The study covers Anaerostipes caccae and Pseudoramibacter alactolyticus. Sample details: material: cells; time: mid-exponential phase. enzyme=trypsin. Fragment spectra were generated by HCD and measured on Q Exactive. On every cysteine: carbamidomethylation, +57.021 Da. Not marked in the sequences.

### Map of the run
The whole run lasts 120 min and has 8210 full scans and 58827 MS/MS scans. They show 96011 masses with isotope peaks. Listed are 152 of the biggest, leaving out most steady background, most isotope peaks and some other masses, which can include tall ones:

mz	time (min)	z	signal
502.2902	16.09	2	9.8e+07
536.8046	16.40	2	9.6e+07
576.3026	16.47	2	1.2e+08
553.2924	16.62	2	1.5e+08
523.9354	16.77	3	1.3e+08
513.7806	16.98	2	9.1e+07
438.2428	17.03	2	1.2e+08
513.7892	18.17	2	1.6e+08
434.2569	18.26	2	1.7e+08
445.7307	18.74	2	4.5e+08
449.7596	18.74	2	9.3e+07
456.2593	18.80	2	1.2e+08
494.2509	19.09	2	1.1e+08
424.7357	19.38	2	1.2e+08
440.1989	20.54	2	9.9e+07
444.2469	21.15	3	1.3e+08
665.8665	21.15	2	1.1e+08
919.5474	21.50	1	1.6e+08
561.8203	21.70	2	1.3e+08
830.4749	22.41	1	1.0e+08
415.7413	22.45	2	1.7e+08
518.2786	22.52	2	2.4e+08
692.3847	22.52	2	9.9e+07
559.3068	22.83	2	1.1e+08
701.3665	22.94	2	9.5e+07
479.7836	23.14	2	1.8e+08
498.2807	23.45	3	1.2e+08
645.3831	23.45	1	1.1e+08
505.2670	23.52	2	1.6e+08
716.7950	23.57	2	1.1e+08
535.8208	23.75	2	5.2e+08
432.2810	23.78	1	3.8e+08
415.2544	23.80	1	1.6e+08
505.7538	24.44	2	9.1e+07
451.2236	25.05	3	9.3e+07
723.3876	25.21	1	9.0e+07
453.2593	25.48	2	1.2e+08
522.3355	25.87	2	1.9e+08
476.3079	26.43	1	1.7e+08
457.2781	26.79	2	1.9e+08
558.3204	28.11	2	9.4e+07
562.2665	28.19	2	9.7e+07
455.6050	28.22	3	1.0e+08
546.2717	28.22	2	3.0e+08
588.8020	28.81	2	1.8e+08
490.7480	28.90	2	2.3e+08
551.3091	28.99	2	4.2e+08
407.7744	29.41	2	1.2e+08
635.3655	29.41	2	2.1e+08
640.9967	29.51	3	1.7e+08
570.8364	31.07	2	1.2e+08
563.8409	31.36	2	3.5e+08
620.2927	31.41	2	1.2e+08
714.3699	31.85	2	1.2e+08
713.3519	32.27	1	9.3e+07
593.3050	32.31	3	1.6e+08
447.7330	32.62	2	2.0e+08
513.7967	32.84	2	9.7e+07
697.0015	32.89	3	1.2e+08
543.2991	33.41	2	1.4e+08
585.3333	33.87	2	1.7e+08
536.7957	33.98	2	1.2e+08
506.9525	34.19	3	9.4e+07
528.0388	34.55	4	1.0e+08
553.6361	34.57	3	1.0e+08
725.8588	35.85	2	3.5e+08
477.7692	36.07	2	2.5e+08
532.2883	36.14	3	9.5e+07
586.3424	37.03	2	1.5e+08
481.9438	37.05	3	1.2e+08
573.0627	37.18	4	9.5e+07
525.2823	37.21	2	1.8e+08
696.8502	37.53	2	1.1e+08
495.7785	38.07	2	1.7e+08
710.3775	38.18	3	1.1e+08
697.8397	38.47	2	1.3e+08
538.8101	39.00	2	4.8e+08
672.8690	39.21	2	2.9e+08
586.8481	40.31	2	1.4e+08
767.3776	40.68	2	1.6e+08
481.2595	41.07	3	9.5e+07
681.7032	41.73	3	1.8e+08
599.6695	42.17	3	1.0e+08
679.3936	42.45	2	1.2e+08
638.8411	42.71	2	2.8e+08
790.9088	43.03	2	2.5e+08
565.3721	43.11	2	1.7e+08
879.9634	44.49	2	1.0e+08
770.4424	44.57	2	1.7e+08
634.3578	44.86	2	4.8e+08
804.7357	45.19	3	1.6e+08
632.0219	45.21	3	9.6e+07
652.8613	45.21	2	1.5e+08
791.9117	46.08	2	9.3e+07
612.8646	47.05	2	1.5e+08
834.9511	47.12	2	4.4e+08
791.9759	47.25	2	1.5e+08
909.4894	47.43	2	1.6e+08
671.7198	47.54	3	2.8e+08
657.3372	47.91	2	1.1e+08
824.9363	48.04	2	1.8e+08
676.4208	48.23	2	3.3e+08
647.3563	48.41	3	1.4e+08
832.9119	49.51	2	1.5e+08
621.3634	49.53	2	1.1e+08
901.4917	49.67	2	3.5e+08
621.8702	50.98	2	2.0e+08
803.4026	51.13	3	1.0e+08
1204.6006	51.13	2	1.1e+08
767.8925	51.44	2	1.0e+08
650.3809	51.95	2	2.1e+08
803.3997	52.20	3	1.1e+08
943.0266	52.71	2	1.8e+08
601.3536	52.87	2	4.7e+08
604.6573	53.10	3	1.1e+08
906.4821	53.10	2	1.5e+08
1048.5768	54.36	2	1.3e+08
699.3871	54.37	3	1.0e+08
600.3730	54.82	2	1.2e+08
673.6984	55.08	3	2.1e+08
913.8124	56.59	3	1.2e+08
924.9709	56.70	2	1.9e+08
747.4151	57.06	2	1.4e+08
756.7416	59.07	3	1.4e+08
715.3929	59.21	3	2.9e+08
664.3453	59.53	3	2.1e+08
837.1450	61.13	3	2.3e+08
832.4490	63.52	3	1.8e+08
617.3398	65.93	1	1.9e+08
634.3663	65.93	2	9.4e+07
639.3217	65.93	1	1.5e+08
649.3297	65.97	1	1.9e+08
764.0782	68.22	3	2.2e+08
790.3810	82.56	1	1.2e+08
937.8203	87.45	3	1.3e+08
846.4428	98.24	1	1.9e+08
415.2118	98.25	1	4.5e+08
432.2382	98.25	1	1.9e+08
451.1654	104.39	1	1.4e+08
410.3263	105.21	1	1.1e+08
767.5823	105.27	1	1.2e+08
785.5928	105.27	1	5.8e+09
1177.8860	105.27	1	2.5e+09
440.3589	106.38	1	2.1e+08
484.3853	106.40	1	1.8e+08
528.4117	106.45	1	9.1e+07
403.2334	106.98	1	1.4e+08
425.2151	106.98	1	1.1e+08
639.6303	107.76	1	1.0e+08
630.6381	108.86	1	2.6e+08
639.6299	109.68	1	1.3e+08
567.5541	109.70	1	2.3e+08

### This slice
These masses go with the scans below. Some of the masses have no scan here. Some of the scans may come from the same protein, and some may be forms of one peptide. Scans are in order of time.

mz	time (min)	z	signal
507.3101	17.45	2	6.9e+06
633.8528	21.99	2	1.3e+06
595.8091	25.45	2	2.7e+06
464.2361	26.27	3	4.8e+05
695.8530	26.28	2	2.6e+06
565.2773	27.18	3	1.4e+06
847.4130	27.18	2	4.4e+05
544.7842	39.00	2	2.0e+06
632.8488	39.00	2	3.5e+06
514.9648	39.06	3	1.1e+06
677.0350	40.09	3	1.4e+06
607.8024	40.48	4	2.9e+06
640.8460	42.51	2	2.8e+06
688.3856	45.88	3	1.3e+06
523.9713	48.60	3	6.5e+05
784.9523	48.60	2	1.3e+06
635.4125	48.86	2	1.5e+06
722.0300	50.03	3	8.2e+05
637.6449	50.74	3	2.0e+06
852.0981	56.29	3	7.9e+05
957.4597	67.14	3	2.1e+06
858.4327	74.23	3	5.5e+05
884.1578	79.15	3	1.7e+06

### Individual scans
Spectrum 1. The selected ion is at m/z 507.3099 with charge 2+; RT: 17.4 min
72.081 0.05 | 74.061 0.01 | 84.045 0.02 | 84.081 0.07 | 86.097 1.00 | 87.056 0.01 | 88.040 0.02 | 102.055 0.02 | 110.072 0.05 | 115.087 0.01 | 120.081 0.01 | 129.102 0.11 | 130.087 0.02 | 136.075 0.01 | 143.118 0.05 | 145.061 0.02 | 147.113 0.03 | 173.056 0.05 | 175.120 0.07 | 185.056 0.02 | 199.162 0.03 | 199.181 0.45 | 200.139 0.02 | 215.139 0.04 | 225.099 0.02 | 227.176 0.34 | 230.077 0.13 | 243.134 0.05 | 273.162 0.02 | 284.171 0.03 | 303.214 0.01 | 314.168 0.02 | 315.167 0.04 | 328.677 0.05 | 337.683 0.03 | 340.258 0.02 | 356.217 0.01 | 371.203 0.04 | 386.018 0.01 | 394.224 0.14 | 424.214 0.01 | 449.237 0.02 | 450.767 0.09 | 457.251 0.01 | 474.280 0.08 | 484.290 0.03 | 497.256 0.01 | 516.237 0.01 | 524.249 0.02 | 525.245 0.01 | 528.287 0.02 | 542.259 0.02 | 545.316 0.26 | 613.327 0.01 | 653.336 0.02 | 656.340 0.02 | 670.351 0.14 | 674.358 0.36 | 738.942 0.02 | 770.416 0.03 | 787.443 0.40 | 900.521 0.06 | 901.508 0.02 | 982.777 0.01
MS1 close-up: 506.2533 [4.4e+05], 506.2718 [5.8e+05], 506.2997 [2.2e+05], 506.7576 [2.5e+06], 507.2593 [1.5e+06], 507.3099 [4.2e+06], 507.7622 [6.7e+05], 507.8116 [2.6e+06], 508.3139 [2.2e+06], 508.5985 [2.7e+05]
Marked peaks:
175.120 → y1 +R
303.214 → y2 +K
474.280 → y4 +GN
545.316 → y5 +A
273.162 → y5^2+
674.358 → y6 +E
337.683 → y6^2+
787.443 → y7 +I
394.224 → y7^2+
900.521 → y8 +L
450.767 → y8^2+
227.176 → b2 +IL
340.258 → b3 +I
457.251 → y4-NH3
528.287 → y5-NH3
328.677 → y6-H2O^2+
770.416 → y7-NH3
199.181 → a2
215.139 → internal-IE-CO
243.134 → internal-IE
356.217 → internal-LIE
371.203 → internal-AGNK
84.045 → Imm-E-H2O
84.081 → Imm-K-NH3
86.097 → Imm-L/I
87.056 → Imm-N
102.055 → Imm-E
Peptide call: ILIEAGNKR
ID confidence: 99%
Close rivals: n/a

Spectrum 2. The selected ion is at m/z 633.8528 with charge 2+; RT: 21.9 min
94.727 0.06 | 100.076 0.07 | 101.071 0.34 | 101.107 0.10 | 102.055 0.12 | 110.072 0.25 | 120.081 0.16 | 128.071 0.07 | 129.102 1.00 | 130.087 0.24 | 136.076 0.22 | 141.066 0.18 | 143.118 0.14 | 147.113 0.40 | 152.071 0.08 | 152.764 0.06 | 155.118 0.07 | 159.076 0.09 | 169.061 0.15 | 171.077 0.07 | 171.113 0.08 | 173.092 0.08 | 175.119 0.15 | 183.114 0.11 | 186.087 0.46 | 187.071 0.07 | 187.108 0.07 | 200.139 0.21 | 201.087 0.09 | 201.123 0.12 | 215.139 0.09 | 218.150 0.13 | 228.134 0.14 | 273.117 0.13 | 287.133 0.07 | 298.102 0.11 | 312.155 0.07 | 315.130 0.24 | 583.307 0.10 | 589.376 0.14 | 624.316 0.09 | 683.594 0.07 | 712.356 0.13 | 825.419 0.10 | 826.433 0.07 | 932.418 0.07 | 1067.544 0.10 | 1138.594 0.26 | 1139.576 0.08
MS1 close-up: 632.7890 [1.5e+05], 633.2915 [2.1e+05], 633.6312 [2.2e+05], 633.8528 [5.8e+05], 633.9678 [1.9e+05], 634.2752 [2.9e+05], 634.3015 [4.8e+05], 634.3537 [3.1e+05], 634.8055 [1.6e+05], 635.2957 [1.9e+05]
Marked peaks:
147.113 → y1 +K
583.307 → y5
712.356 → y6 +E
825.419 → y7 +I
1067.544 → y9 +EL
1138.594 → y10 +A
200.139 → b2 +KA
129.102 → y1-H2O
130.087 → y1-NH3
183.114 → b2-NH3
312.155 → b3-NH3
101.107 → a1
102.055 → Imm-E
136.076 → Imm-Y
Peptide call: KAELIEYSSVK
ID confidence: 99%
Close rivals: n/a

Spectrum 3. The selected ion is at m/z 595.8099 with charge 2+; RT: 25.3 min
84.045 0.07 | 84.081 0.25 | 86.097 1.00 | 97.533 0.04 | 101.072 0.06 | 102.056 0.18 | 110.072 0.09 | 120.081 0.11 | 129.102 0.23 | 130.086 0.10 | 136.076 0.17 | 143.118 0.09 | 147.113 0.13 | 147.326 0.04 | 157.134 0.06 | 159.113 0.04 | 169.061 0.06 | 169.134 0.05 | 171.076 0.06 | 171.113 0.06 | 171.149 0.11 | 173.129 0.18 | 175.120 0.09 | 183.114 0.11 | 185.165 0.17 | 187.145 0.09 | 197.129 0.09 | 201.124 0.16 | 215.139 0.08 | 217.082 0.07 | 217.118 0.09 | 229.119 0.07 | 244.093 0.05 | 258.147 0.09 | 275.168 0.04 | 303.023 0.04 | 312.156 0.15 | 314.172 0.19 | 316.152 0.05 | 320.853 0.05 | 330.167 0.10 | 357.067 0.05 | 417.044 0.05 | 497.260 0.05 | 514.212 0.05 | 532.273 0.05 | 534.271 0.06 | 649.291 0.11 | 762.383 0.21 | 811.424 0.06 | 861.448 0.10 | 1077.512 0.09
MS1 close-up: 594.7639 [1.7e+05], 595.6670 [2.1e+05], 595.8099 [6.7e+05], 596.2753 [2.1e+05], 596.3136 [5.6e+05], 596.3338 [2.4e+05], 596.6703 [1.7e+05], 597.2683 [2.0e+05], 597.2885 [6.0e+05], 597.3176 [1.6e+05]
Marked peaks:
147.113 → y1 +K
275.168 → y2 +Q
534.271 → y4 +QM
649.291 → y5 +D
762.383 → y6 +L
861.448 → y7 +V
1077.512 → y9 +SE
201.124 → b2 +LS
330.167 → b3 +E
129.102 → y1-H2O
130.086 → y1-NH3
258.147 → y2-NH3
316.152 → y5-H2O^2+
183.114 → b2-H2O
312.156 → b3-H2O
173.129 → a2
217.082 → internal-SE
229.119 → internal-EV
244.093 → internal-DQ
84.045 → Imm-E-H2O
84.081 → Imm-K-NH3
86.097 → Imm-L/I
101.072 → Imm-Q
102.056 → Imm-E
Peptide call: LSEVLDQMQK
ID confidence: 99%
Close rivals: n/a

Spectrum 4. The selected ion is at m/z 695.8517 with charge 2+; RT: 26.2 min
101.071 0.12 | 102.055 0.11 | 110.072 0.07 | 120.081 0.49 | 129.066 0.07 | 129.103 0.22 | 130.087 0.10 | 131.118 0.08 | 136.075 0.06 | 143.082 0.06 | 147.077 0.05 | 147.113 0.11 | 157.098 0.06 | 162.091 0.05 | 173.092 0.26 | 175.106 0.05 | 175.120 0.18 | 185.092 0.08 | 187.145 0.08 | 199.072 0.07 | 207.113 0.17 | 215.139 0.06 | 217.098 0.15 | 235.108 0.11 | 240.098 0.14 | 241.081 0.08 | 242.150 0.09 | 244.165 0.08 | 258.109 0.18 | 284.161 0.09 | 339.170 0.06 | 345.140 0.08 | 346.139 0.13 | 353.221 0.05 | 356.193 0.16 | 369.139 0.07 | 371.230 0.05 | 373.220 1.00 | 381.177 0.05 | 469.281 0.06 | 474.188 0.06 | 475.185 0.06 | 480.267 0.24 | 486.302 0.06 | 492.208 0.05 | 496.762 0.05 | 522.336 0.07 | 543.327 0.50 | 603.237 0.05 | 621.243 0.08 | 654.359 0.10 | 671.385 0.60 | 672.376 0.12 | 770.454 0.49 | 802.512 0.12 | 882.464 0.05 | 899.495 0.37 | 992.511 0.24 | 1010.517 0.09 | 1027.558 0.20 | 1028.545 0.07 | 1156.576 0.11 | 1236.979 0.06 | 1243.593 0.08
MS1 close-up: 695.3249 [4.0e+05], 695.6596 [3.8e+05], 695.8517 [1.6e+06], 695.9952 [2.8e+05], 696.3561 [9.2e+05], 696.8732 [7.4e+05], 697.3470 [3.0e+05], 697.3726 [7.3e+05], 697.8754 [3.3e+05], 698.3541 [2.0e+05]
Marked peaks:
175.120 → y1 +R
373.220 → y3 +PT
486.302 → y4 +I
543.327 → y5 +G
671.385 → y6 +Q
770.454 → y7 +V
899.495 → y8 +E
1027.558 → y9 +Q
235.108 → b2 +FS
492.208 → b4 +EQ
621.243 → b5 +E
356.193 → y3-NH3
469.281 → y4-NH3
654.359 → y6-NH3
882.464 → y8-NH3
1010.517 → y9-NH3
217.098 → b2-H2O
346.139 → b3-H2O
475.185 → b4-NH3
603.237 → b5-H2O
207.113 → a2
240.098 → internal-EQ-H2O
258.109 → internal-EQ
345.140 → internal-SEQ
474.188 → internal-SEQE
101.071 → Imm-Q
102.055 → Imm-E
120.081 → Imm-F
Peptide call: FSEQEVQGIPTR
ID confidence: 99%
Close rivals: n/a

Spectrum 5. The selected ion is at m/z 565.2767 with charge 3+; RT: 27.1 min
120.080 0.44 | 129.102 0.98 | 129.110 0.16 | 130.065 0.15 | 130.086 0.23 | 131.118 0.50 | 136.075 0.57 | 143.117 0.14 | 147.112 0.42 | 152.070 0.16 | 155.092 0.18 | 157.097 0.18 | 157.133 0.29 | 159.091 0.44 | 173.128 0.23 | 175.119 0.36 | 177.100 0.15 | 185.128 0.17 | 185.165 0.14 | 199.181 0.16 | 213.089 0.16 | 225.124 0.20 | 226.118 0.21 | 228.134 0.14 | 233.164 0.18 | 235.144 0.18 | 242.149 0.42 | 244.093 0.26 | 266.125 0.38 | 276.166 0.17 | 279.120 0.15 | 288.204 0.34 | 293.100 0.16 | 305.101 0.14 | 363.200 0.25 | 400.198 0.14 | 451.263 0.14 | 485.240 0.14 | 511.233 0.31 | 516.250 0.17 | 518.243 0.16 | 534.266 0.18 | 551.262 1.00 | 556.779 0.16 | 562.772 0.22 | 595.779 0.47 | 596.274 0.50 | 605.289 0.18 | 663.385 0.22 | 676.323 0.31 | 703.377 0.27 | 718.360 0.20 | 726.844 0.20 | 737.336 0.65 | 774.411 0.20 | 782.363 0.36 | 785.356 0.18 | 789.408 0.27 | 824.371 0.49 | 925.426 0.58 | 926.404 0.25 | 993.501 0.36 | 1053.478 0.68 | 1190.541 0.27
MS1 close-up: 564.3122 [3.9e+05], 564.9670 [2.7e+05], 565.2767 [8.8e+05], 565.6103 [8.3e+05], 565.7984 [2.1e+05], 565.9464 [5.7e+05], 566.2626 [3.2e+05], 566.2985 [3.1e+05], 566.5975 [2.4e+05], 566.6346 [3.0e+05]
Marked peaks:
175.119 → y1 +R
276.166 → y2 +T
363.200 → y3 +S
551.262 → y5 +GM
737.336 → y6 +W
824.371 → y7 +S
925.426 → y8 +T
1053.478 → y9 +Q
1190.541 → y10 +H
595.779 → y10^2+
726.844 → y12^2+ +YV
242.149 → b2 +LQ
518.243 → y9-H2O^2+
782.363 → y13-NH3^2+
225.124 → b2-NH3
400.198 → internal-YVH
136.075 → Imm-Y
159.091 → Imm-W
Peptide call: LQYVHQTSWGMSTR
ID confidence: 99%
Close rivals: n/a

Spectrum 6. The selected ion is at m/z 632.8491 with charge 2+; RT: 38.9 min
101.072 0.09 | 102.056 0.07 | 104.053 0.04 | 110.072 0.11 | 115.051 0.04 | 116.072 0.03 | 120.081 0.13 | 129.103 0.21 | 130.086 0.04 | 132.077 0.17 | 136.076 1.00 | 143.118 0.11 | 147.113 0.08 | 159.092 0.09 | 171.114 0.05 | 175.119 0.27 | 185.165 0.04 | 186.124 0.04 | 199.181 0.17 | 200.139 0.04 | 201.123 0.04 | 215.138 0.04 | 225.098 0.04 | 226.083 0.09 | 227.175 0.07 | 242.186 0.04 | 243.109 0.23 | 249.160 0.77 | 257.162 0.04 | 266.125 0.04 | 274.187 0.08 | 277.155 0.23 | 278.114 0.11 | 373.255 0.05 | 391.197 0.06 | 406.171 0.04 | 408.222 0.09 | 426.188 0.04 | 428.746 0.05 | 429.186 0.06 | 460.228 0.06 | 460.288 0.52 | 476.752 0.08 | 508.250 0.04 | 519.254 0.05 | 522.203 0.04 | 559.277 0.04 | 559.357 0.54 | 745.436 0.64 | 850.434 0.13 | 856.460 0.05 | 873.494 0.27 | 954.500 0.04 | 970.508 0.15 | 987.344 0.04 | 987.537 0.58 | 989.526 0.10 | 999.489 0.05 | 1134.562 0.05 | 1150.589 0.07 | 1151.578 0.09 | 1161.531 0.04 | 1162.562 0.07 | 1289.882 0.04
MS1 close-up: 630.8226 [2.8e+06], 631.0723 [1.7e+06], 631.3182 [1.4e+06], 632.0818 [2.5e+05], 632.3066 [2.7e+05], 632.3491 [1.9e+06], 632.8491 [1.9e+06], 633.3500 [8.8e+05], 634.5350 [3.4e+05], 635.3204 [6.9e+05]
Marked peaks:
175.119 → y1 +R
274.187 → y2 +V
373.255 → y3 +V
460.288 → y4 +S
559.357 → y5 +V
745.436 → y6 +W
873.494 → y7 +Q
987.537 → y8 +N
277.155 → b2 +LY
391.197 → b3 +N
519.254 → b4 +Q
257.162 → y2-NH3
856.460 → y7-NH3
970.508 → y8-NH3
249.160 → a2
243.109 → internal-NQ
278.114 → internal-YN
406.171 → internal-YNQ
429.186 → internal-NQW
101.072 → Imm-Q
136.076 → Imm-Y
159.092 → Imm-W
Peptide call: LYNQWVSVVR at M+1
ID confidence: 99%
Close rivals: n/a

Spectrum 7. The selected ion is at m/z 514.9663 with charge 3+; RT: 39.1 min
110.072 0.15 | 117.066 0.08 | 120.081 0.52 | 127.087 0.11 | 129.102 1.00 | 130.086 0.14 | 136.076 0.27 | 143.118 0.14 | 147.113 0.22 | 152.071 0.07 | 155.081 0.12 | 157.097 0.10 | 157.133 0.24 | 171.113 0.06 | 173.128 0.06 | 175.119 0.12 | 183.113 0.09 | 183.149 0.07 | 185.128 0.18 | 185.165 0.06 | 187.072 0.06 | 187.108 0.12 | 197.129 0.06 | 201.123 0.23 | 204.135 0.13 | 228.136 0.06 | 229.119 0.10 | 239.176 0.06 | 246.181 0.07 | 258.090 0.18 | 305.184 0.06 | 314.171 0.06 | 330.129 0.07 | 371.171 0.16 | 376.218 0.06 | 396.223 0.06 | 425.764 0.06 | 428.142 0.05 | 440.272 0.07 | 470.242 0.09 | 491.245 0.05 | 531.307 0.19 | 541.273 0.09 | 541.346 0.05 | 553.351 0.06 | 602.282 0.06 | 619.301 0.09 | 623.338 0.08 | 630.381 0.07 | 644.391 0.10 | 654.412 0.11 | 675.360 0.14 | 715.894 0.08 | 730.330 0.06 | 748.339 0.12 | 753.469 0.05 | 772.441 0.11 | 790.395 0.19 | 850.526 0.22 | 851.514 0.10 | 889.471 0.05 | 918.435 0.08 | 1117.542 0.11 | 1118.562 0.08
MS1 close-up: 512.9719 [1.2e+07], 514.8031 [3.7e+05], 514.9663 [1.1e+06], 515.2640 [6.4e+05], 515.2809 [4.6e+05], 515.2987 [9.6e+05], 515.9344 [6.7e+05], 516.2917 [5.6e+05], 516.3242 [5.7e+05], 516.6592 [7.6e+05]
Marked peaks:
147.113 → y1 +K
246.181 → y2 +V
173.128 → y3^2+ +V
675.360 → y6 +NDT
790.395 → y7 +D
889.471 → y8 +V
623.338 → y11^2+ +KDL
185.128 → b2 +IA
654.412 → b6
129.102 → y1-H2O
130.086 → y1-NH3
157.133 → a2
Peptide call: IALKDLVDNDTVVK
ID confidence: 98%
Close rivals: n/a
Likely co-fragmented peptide: GVPCLVAVEQDATGK (3+, m/z 515.27): b2 157.097, y2 204.135, y3 305.184, y4 376.218, y5 491.245, y6 619.301

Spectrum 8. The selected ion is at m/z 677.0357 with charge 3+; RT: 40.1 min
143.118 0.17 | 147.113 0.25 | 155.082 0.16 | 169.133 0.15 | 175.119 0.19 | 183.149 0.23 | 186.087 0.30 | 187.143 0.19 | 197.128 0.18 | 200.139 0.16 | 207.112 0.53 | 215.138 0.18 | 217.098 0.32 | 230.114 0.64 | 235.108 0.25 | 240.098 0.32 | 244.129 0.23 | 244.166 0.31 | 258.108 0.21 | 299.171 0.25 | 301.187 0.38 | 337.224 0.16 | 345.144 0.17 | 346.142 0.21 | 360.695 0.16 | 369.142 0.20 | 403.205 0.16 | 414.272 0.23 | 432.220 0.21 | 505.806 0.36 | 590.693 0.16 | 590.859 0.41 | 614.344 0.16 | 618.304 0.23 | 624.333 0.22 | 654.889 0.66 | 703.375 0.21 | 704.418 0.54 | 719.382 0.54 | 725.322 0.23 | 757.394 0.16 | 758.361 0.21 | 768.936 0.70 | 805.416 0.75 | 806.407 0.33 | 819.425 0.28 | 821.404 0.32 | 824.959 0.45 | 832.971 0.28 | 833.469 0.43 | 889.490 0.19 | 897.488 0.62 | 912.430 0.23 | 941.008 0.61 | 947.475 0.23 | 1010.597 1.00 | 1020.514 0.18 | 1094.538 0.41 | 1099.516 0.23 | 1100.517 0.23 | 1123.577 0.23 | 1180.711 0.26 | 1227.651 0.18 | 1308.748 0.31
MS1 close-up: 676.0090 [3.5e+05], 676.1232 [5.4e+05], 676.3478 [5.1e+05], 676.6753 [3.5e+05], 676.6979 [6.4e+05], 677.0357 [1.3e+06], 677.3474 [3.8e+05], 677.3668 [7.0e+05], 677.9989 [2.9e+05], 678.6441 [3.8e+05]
Marked peaks:
147.113 → y1 +K
244.166 → y2 +P
301.187 → y3 +G
414.272 → y4 +I
1010.597 → y9
505.806 → y9^2+
1180.711 → y11 +GI
590.859 → y11^2+
1308.748 → y12 +Q
654.889 → y12^2+
704.418 → y13^2+ +V
768.936 → y14^2+ +E
832.971 → y15^2+ +Q
897.488 → y16^2+ +E
941.008 → y17^2+ +S
235.108 → b2 +FS
217.098 → b2-H2O
346.142 → b3-H2O
207.112 → a2
155.082 → internal-GP
186.087 → internal-QG
230.114 → internal-EQ-CO
240.098 → internal-EQ-H2O
258.108 → internal-EQ
299.171 → internal-QGI
833.469 → y15^2+ iso1
Peptide call: FSEQEVQGIPTRIEIGPK at M+1
ID confidence: 99%
Close rivals: n/a

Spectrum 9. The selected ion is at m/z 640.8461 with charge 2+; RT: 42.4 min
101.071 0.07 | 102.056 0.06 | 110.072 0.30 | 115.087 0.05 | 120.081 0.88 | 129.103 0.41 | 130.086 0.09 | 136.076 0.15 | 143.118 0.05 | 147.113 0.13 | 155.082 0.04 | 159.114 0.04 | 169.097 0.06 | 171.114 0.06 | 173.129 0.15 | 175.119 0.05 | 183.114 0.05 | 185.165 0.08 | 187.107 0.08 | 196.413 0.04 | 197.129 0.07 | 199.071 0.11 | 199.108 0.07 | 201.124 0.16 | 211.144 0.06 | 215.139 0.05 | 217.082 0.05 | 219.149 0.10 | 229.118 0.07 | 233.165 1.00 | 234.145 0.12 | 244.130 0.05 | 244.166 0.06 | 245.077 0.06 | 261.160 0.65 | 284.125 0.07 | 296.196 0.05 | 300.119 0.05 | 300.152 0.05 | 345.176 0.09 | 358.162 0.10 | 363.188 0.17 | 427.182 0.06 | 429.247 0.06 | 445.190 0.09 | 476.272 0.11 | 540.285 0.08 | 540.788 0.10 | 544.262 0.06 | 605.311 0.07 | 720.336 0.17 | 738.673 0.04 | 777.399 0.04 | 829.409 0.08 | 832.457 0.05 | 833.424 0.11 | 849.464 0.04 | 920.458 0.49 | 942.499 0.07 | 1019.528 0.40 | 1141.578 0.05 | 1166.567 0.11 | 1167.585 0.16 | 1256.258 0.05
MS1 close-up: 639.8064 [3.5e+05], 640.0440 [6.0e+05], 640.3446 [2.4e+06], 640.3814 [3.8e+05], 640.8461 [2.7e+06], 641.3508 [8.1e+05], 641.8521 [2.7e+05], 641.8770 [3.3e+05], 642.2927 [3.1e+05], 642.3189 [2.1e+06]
Marked peaks:
147.113 → y1 +K
234.145 → y2 +S
363.188 → y3 +E
476.272 → y4 +I
605.311 → y5 +E
720.336 → y6 +D
833.424 → y7 +L
920.458 → y8 +S
1019.528 → y9 +V
261.160 → b2 +IF
129.103 → y1-H2O
130.086 → y1-NH3
345.176 → y3-H2O
429.247 → b4-H2O
233.165 → a2
159.114 → internal-VS-CO
169.097 → internal-VS-H2O
173.129 → internal-SL-CO
183.114 → internal-SL-H2O
187.107 → internal-VS
199.071 → internal-ES-H2O
201.124 → internal-SL
217.082 → internal-ES
229.118 → internal-LD
245.077 → internal-DE
358.162 → internal-LDE
445.190 → internal-SLDE
102.056 → Imm-E
120.081 → Imm-F
Peptide call: IFVSLDEIESK at M+1
ID confidence: 99%
Close rivals: n/a

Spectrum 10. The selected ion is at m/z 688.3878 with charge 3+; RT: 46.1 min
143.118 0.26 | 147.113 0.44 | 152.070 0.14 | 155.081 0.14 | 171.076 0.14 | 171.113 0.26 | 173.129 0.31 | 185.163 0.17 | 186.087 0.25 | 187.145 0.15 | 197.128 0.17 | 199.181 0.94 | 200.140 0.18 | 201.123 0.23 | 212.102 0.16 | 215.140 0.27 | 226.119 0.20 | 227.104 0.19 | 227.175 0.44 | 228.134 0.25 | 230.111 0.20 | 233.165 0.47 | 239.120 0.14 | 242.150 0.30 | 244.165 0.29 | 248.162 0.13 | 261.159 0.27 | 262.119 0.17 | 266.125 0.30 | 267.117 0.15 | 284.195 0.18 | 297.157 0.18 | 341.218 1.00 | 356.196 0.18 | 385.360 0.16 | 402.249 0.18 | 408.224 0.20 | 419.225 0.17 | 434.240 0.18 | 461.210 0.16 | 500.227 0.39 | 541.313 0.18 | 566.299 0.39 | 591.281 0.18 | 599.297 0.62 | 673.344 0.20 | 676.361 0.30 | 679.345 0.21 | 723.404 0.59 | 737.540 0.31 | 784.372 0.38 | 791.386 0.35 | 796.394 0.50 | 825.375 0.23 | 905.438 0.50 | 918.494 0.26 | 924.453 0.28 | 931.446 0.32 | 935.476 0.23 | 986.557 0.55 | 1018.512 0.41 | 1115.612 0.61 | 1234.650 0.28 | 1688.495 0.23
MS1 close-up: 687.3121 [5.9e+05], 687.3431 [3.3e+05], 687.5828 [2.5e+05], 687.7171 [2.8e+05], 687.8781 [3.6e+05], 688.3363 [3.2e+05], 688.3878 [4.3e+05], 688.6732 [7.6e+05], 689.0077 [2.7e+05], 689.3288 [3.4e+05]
Marked peaks:
147.113 → y1 +K
244.165 → y2 +P
341.218 → y3 +P
171.113 → y3^2+
1234.650 → y12
227.175 → b2 +II
284.195 → b3 +G
199.181 → a2
242.150 → internal-IGA
Peptide call: IIGAIIM(+15.99)VHGDDSGLVLPPK at M+2
ID confidence: 55%
Close rivals: n/a

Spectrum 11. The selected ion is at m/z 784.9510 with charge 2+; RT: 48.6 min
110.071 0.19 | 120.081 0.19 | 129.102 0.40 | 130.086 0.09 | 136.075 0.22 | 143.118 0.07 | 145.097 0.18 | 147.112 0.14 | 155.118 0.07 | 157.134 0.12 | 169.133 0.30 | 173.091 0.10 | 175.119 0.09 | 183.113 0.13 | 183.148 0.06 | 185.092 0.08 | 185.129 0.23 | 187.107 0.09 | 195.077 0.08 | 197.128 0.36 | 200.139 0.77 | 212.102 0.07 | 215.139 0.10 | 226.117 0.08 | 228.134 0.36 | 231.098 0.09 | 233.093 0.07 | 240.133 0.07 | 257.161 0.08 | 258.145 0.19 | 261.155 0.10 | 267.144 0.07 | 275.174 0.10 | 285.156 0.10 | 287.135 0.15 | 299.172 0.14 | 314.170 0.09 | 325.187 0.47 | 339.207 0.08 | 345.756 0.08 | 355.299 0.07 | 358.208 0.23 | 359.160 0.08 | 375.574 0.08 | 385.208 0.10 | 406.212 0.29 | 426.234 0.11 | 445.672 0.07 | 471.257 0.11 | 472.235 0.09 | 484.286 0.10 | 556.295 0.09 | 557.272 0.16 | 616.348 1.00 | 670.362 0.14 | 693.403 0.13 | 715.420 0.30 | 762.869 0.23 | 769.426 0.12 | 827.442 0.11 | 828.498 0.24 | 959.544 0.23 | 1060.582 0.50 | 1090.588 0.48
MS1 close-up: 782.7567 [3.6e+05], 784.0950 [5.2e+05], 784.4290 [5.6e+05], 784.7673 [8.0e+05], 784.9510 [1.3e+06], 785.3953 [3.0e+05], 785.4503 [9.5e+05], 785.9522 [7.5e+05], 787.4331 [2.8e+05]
Marked peaks:
147.112 → y1 +K
275.174 → y2 +Q
406.212 → y3 +M
616.348 → y5 +PI
715.420 → y6 +V
828.498 → y7 +I
959.544 → y8 +M
1060.582 → y9 +T
185.129 → b2 +IA
129.102 → y1-H2O
130.086 → y1-NH3
257.161 → y2-H2O
258.145 → y2-NH3
157.134 → a2
325.187 → internal-PVQ
426.234 → internal-PVQT
557.272 → internal-PVQTM
670.362 → internal-PVQTMI
Peptide call: IAPVQTMIVPIMQK
ID confidence: 99%
Close rivals: n/a

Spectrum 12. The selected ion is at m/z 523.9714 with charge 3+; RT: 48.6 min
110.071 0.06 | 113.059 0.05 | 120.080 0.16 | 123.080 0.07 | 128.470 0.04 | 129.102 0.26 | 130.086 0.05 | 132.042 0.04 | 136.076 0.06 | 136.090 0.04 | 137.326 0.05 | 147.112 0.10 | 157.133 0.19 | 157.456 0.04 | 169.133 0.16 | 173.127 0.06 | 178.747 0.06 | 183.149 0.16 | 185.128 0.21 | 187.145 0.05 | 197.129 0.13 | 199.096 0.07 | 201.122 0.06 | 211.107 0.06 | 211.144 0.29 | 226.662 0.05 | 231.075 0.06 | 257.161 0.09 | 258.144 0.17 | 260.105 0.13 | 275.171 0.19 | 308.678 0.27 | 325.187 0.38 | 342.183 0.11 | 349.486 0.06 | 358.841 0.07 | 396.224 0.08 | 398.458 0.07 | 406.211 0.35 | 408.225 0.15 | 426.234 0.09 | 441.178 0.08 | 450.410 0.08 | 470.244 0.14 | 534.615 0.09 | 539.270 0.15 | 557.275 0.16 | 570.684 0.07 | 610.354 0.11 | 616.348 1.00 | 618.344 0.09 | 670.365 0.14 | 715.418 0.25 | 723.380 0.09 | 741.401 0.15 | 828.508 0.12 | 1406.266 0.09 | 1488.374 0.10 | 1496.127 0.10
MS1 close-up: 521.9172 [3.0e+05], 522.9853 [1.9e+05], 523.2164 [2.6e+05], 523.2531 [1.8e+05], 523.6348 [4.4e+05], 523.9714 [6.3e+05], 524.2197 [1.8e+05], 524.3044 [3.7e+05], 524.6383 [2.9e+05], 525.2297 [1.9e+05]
Marked peaks:
147.112 → y1 +K
275.171 → y2 +Q
406.211 → y3 +M
616.348 → y5 +PI
308.678 → y5^2+
715.418 → y6 +V
828.508 → y7 +I
185.128 → b2 +IA
610.354 → b6
741.401 → b7 +M
129.102 → y1-H2O
130.086 → y1-NH3
257.161 → y2-H2O
258.144 → y2-NH3
723.380 → b7-H2O
157.133 → a2
169.133 → internal-PV-CO
183.149 → internal-PI-CO
197.129 → internal-PV
211.144 → internal-PI
260.105 → internal-MQ
325.187 → internal-PVQ
342.183 → internal-PIM
396.224 → internal-APVQ
426.234 → internal-PVQT
470.244 → internal-PIMQ
557.275 → internal-PVQTM
Peptide call: IAPVQTMIVPIMQK at M+1
ID confidence: 99%
Close rivals: n/a

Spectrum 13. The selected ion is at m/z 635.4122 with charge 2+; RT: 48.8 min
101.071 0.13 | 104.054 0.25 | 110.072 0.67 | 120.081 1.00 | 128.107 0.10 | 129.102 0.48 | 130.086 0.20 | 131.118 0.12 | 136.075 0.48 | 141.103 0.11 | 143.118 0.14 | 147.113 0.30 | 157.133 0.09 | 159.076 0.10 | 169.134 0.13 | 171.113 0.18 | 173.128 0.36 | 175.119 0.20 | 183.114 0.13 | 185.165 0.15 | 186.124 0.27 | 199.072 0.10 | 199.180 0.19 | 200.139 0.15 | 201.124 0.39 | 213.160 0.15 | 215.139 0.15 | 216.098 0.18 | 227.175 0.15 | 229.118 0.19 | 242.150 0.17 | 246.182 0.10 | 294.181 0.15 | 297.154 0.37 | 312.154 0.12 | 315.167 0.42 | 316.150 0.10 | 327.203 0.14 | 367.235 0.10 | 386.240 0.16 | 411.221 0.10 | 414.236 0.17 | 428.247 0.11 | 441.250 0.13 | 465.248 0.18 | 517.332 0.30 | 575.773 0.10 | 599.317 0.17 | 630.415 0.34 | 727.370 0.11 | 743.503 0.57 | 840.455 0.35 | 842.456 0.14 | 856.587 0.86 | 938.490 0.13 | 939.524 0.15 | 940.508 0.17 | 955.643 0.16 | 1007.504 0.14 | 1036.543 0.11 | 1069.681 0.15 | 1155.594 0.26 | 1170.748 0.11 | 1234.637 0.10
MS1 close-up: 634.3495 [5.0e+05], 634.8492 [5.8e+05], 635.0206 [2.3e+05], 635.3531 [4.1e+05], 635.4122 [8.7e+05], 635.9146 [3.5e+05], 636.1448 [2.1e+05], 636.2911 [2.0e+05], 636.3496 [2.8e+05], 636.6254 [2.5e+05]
Marked peaks:
147.113 → y1 +K
246.182 → y2 +V
517.332 → y5 +GTI
630.415 → y6 +L
743.503 → y7 +L
856.587 → y8 +I
955.643 → y9 +V
1069.681 → y10 +N
1170.748 → y11 +T
201.124 → b2 +VT
315.167 → b3 +N
414.236 → b4 +V
129.102 → y1-H2O
130.086 → y1-NH3
183.114 → b2-H2O
297.154 → b3-H2O
173.128 → a2
386.240 → a4
327.203 → internal-NVI
Peptide call: VTNVILLGTIVK
ID confidence: 99%
Close rivals: n/a

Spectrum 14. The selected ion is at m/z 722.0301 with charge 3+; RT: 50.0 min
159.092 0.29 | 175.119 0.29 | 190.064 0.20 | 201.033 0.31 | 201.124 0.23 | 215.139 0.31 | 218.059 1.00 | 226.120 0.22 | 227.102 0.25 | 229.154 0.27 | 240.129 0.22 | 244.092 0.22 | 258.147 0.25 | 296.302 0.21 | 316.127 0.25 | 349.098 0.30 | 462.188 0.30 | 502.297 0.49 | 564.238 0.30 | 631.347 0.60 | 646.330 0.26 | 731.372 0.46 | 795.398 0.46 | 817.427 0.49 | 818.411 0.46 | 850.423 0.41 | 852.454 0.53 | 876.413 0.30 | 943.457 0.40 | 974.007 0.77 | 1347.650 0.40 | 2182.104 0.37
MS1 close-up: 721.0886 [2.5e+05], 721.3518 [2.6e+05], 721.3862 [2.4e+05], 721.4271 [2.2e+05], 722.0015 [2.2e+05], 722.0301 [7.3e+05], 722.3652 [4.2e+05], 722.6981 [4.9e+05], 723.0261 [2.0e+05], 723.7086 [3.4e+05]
Marked peaks:
502.297 → y4
631.347 → y5 +E
817.427 → y6 +W
795.398 → y13^2+
974.007 → y16^2+ +MIL
218.059 → b2 +GC
349.098 → b3 +M
462.188 → b4 +I
731.372 → b6 +LR
943.457 → b8 +PN(+0.98)
1347.650 → b12
258.147 → y2-NH3
190.064 → a2
244.092 → internal-EN
316.127 → internal-WE
159.092 → Imm-W
Peptide call: GCMILRPN(+0.98)GYAIWENIQK
ID confidence: 98%
Close rivals: n/a

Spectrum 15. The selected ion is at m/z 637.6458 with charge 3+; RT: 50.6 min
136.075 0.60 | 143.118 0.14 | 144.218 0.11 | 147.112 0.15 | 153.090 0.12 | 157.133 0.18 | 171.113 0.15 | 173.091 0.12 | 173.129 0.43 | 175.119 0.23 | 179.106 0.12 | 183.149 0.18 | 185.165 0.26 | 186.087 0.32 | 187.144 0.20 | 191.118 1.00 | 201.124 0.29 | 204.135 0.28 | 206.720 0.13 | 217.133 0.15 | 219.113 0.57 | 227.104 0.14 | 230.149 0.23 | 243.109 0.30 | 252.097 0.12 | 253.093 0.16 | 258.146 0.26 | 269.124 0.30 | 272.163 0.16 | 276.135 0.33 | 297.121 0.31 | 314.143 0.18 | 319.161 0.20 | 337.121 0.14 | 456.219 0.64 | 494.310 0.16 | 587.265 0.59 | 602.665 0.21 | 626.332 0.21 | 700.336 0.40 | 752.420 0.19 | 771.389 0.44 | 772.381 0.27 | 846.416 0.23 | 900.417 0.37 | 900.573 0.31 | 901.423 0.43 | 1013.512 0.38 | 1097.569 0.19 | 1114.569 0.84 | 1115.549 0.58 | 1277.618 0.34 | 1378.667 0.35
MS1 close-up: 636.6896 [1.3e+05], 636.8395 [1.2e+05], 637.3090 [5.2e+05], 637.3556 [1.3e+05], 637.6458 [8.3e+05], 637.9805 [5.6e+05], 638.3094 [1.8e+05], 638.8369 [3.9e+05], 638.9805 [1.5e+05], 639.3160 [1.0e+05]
Marked peaks:
147.112 → y1 +K
204.135 → y2 +G
319.161 → y3 +D
456.219 → y4 +H
587.265 → y5 +M
700.336 → y6 +L
771.389 → y7 +A
900.417 → y8 +E
1013.512 → y9 +I
1114.569 → y10 +T
1277.618 → y11 +Y
1378.667 → y12 +T
846.416 → y16^2+
219.113 → b2 +FA
276.135 → b3 +G
191.118 → a2
173.091 → internal-AT
186.087 → internal-AN
243.109 → internal-GAN
253.093 → internal-HD
314.143 → internal-AGAN
136.075 → Imm-Y
901.423 → y8 iso1
Peptide call: FAGANATYTIEALMHDGK at M+1
ID confidence: 99%
Close rivals: n/a

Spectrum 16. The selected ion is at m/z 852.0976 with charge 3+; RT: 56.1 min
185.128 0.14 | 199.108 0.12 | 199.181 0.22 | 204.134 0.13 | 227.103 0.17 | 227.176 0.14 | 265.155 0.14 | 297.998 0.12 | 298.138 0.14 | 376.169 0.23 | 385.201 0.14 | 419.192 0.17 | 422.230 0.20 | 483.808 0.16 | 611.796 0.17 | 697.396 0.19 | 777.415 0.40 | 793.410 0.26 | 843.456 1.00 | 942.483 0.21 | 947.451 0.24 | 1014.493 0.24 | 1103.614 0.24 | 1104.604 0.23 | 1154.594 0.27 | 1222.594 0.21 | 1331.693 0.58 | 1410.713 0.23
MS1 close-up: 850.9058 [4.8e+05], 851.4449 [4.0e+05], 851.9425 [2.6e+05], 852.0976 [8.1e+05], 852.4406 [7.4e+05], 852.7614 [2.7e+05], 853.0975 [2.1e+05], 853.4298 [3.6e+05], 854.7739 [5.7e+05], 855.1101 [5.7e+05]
Marked peaks:
843.456 → y7
422.230 → y7^2+
1103.614 → y9 +FI
1331.693 → y11 +PM
1222.594 → b11
611.796 → b11^2+
376.169 → internal-PMF
Peptide call: FKETGVENVAM(+15.99)PMFIPESLLER at M+1
ID confidence: 60%
Close rivals: n/a

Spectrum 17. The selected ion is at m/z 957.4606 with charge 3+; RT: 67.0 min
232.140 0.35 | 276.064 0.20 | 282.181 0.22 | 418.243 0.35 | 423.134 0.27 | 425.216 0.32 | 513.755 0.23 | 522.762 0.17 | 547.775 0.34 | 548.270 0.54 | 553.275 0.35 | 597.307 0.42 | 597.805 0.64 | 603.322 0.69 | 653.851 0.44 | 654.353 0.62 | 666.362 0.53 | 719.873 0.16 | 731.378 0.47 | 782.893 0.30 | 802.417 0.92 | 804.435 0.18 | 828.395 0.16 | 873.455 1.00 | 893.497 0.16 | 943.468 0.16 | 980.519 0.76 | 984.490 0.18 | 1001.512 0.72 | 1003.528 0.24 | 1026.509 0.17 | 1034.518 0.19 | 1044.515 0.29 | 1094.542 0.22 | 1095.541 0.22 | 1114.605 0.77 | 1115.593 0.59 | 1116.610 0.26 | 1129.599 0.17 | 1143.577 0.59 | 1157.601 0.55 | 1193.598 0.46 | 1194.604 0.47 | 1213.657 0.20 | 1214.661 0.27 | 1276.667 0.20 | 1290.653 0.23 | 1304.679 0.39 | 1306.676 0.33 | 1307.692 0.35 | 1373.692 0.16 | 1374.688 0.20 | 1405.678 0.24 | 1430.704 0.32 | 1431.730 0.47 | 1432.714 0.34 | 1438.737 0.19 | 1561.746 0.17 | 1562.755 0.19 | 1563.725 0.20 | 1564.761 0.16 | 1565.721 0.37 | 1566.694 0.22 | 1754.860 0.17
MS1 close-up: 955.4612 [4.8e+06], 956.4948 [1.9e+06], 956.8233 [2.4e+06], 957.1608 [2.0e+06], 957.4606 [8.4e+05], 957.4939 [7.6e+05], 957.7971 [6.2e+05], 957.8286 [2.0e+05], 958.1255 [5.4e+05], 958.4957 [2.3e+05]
Marked peaks:
425.216 → y3 +SYR
553.275 → y4 +Q
666.362 → y5 +I
980.519 → y8 +SNI
1143.577 → y9 +Y
1290.653 → y10 +F
1405.678 → y11 +D
1565.721 → y12 +C
943.468 → b8
1044.515 → b9 +T
522.762 → b9^2+
1157.601 → b10 +L
1304.679 → b11 +F
1026.509 → b9-H2O
513.755 → b9-H2O^2+
423.134 → internal-FCD
Peptide call: LCVRPTSETLFCDFYSNIIQSYR at M+1
ID confidence: 99%
Close rivals: n/a

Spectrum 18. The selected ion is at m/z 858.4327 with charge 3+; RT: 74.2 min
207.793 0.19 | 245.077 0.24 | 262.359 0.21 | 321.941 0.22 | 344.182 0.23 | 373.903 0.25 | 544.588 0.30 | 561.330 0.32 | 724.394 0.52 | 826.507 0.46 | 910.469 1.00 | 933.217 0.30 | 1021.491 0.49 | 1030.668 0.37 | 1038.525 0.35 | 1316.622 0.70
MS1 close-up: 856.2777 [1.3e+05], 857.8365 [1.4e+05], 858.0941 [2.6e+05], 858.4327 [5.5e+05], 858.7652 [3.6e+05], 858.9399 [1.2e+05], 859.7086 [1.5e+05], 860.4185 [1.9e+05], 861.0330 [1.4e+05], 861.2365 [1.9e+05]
Marked peaks:
561.330 → y5
724.394 → y6 +Y
910.469 → y7 +W
1038.525 → y8 +Q
826.507 → b8
1316.622 → b12
1021.491 → y8-NH3
245.077 → internal-DE
Peptide call: KLVEAITAMDEDFAQWYTDVVK at M+1
ID confidence: 90%
Close rivals: n/a

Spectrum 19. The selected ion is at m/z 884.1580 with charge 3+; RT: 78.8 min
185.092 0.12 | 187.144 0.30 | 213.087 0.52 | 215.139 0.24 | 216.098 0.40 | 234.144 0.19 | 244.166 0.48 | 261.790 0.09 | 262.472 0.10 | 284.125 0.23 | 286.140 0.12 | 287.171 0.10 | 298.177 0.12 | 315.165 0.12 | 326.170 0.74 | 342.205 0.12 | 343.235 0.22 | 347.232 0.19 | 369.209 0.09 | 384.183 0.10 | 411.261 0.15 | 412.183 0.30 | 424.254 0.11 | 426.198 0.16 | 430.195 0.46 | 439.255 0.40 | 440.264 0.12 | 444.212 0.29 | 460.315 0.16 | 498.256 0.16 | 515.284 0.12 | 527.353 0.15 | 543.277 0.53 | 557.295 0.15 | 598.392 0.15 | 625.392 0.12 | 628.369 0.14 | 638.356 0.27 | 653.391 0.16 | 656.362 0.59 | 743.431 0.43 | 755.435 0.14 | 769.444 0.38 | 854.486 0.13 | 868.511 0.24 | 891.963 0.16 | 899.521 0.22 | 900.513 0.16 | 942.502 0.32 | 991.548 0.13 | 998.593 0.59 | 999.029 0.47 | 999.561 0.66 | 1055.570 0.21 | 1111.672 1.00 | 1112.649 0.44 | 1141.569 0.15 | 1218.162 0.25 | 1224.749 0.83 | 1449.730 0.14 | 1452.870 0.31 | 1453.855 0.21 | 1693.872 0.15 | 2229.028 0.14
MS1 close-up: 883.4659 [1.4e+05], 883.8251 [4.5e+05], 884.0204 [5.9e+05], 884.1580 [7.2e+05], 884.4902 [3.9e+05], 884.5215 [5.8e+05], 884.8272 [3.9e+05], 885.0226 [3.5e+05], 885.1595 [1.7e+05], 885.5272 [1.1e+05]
Marked peaks:
234.144 → y2 +SK
347.232 → y3 +I
460.315 → y4 +I
743.431 → y7 +PAD
891.963 → y16^2+
942.502 → y17^2+ +T
999.029 → y18^2+ +I
1055.570 → y19^2+ +I
1218.162 → y22^2+ +PDL
215.139 → b2 +IT
653.391 → b6
628.369 → y6-H2O
187.144 → a2
625.392 → a6
Peptide call: ITPDLIITTVAEHFNIQPADIISK at M+1
ID confidence: 90%
Close rivals: n/a

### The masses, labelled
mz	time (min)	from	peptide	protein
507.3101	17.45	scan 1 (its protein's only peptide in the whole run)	ILIEAGNKR	Phosphocarrier, HPr family (B0MAQ6) (rests on one peptide)
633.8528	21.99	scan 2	KAELIEYSSVK	proS
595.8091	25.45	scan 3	LSEVLDQMQK	proS
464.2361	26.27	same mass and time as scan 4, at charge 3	FSEQEVQGIPTR	proS
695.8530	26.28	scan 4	FSEQEVQGIPTR	proS
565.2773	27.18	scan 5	LQYVHQTSWGMSTR	proS
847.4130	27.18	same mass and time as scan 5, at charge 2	LQYVHQTSWGMSTR	proS
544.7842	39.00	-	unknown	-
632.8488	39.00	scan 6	LYNQWVSVVR at M+1	proS
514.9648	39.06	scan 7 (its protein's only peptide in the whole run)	IALKDLVDNDTVVK	dnaA (rests on one peptide)
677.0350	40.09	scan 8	FSEQEVQGIPTRIEIGPK at M+1	proS
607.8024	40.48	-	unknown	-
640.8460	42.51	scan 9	IFVSLDEIESK at M+1	proS
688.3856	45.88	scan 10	IIGAIIM(+15.99)VHGDDSGLVLPPK at M+2 (uncertain)	proS, if the peptide is right
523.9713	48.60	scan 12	IAPVQTMIVPIMQK at M+1	proS
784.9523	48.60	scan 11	IAPVQTMIVPIMQK	proS
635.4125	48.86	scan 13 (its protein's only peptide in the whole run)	VTNVILLGTIVK	Putative indolepyruvate ferredoxin oxidoreductase, beta subunit (E6MF39) (rests on one peptide)
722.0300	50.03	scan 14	GCMILRPN(+0.98)GYAIWENIQK	proS
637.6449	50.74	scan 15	FAGANATYTIEALMHDGK at M+1	proS
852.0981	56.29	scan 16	FKETGVENVAM(+15.99)PMFIPESLLER at M+1 (uncertain)	proS, if the peptide is right
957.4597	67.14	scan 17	LCVRPTSETLFCDFYSNIIQSYR at M+1	proS
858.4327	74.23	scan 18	KLVEAITAMDEDFAQWYTDVVK at M+1	proS
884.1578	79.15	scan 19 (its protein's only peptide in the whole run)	ITPDLIITTVAEHFNIQPADIISK at M+1	dnaA (rests on one peptide)

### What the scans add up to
- Scans 2, 3, 4, 5, 6, 8, 9, 11, 12, 14, 15, 17 and 18: 12 peptides of Proline--tRNA ligase (proS, B0MEL1, Anaerostipes caccae). These scans cover residues 6-56, 110-132, 137-146, 209-226, 255-268, 289-302, 336-353 and 371-391 of its 478 residues. Scans 10 and 16 may belong here too.
- Scans 7 and 19: 2 peptides of Chromosomal replication initiator protein DnaA (dnaA, B0MGR2, Anaerostipes caccae). These scans cover residues 339-376 of its 447 residues.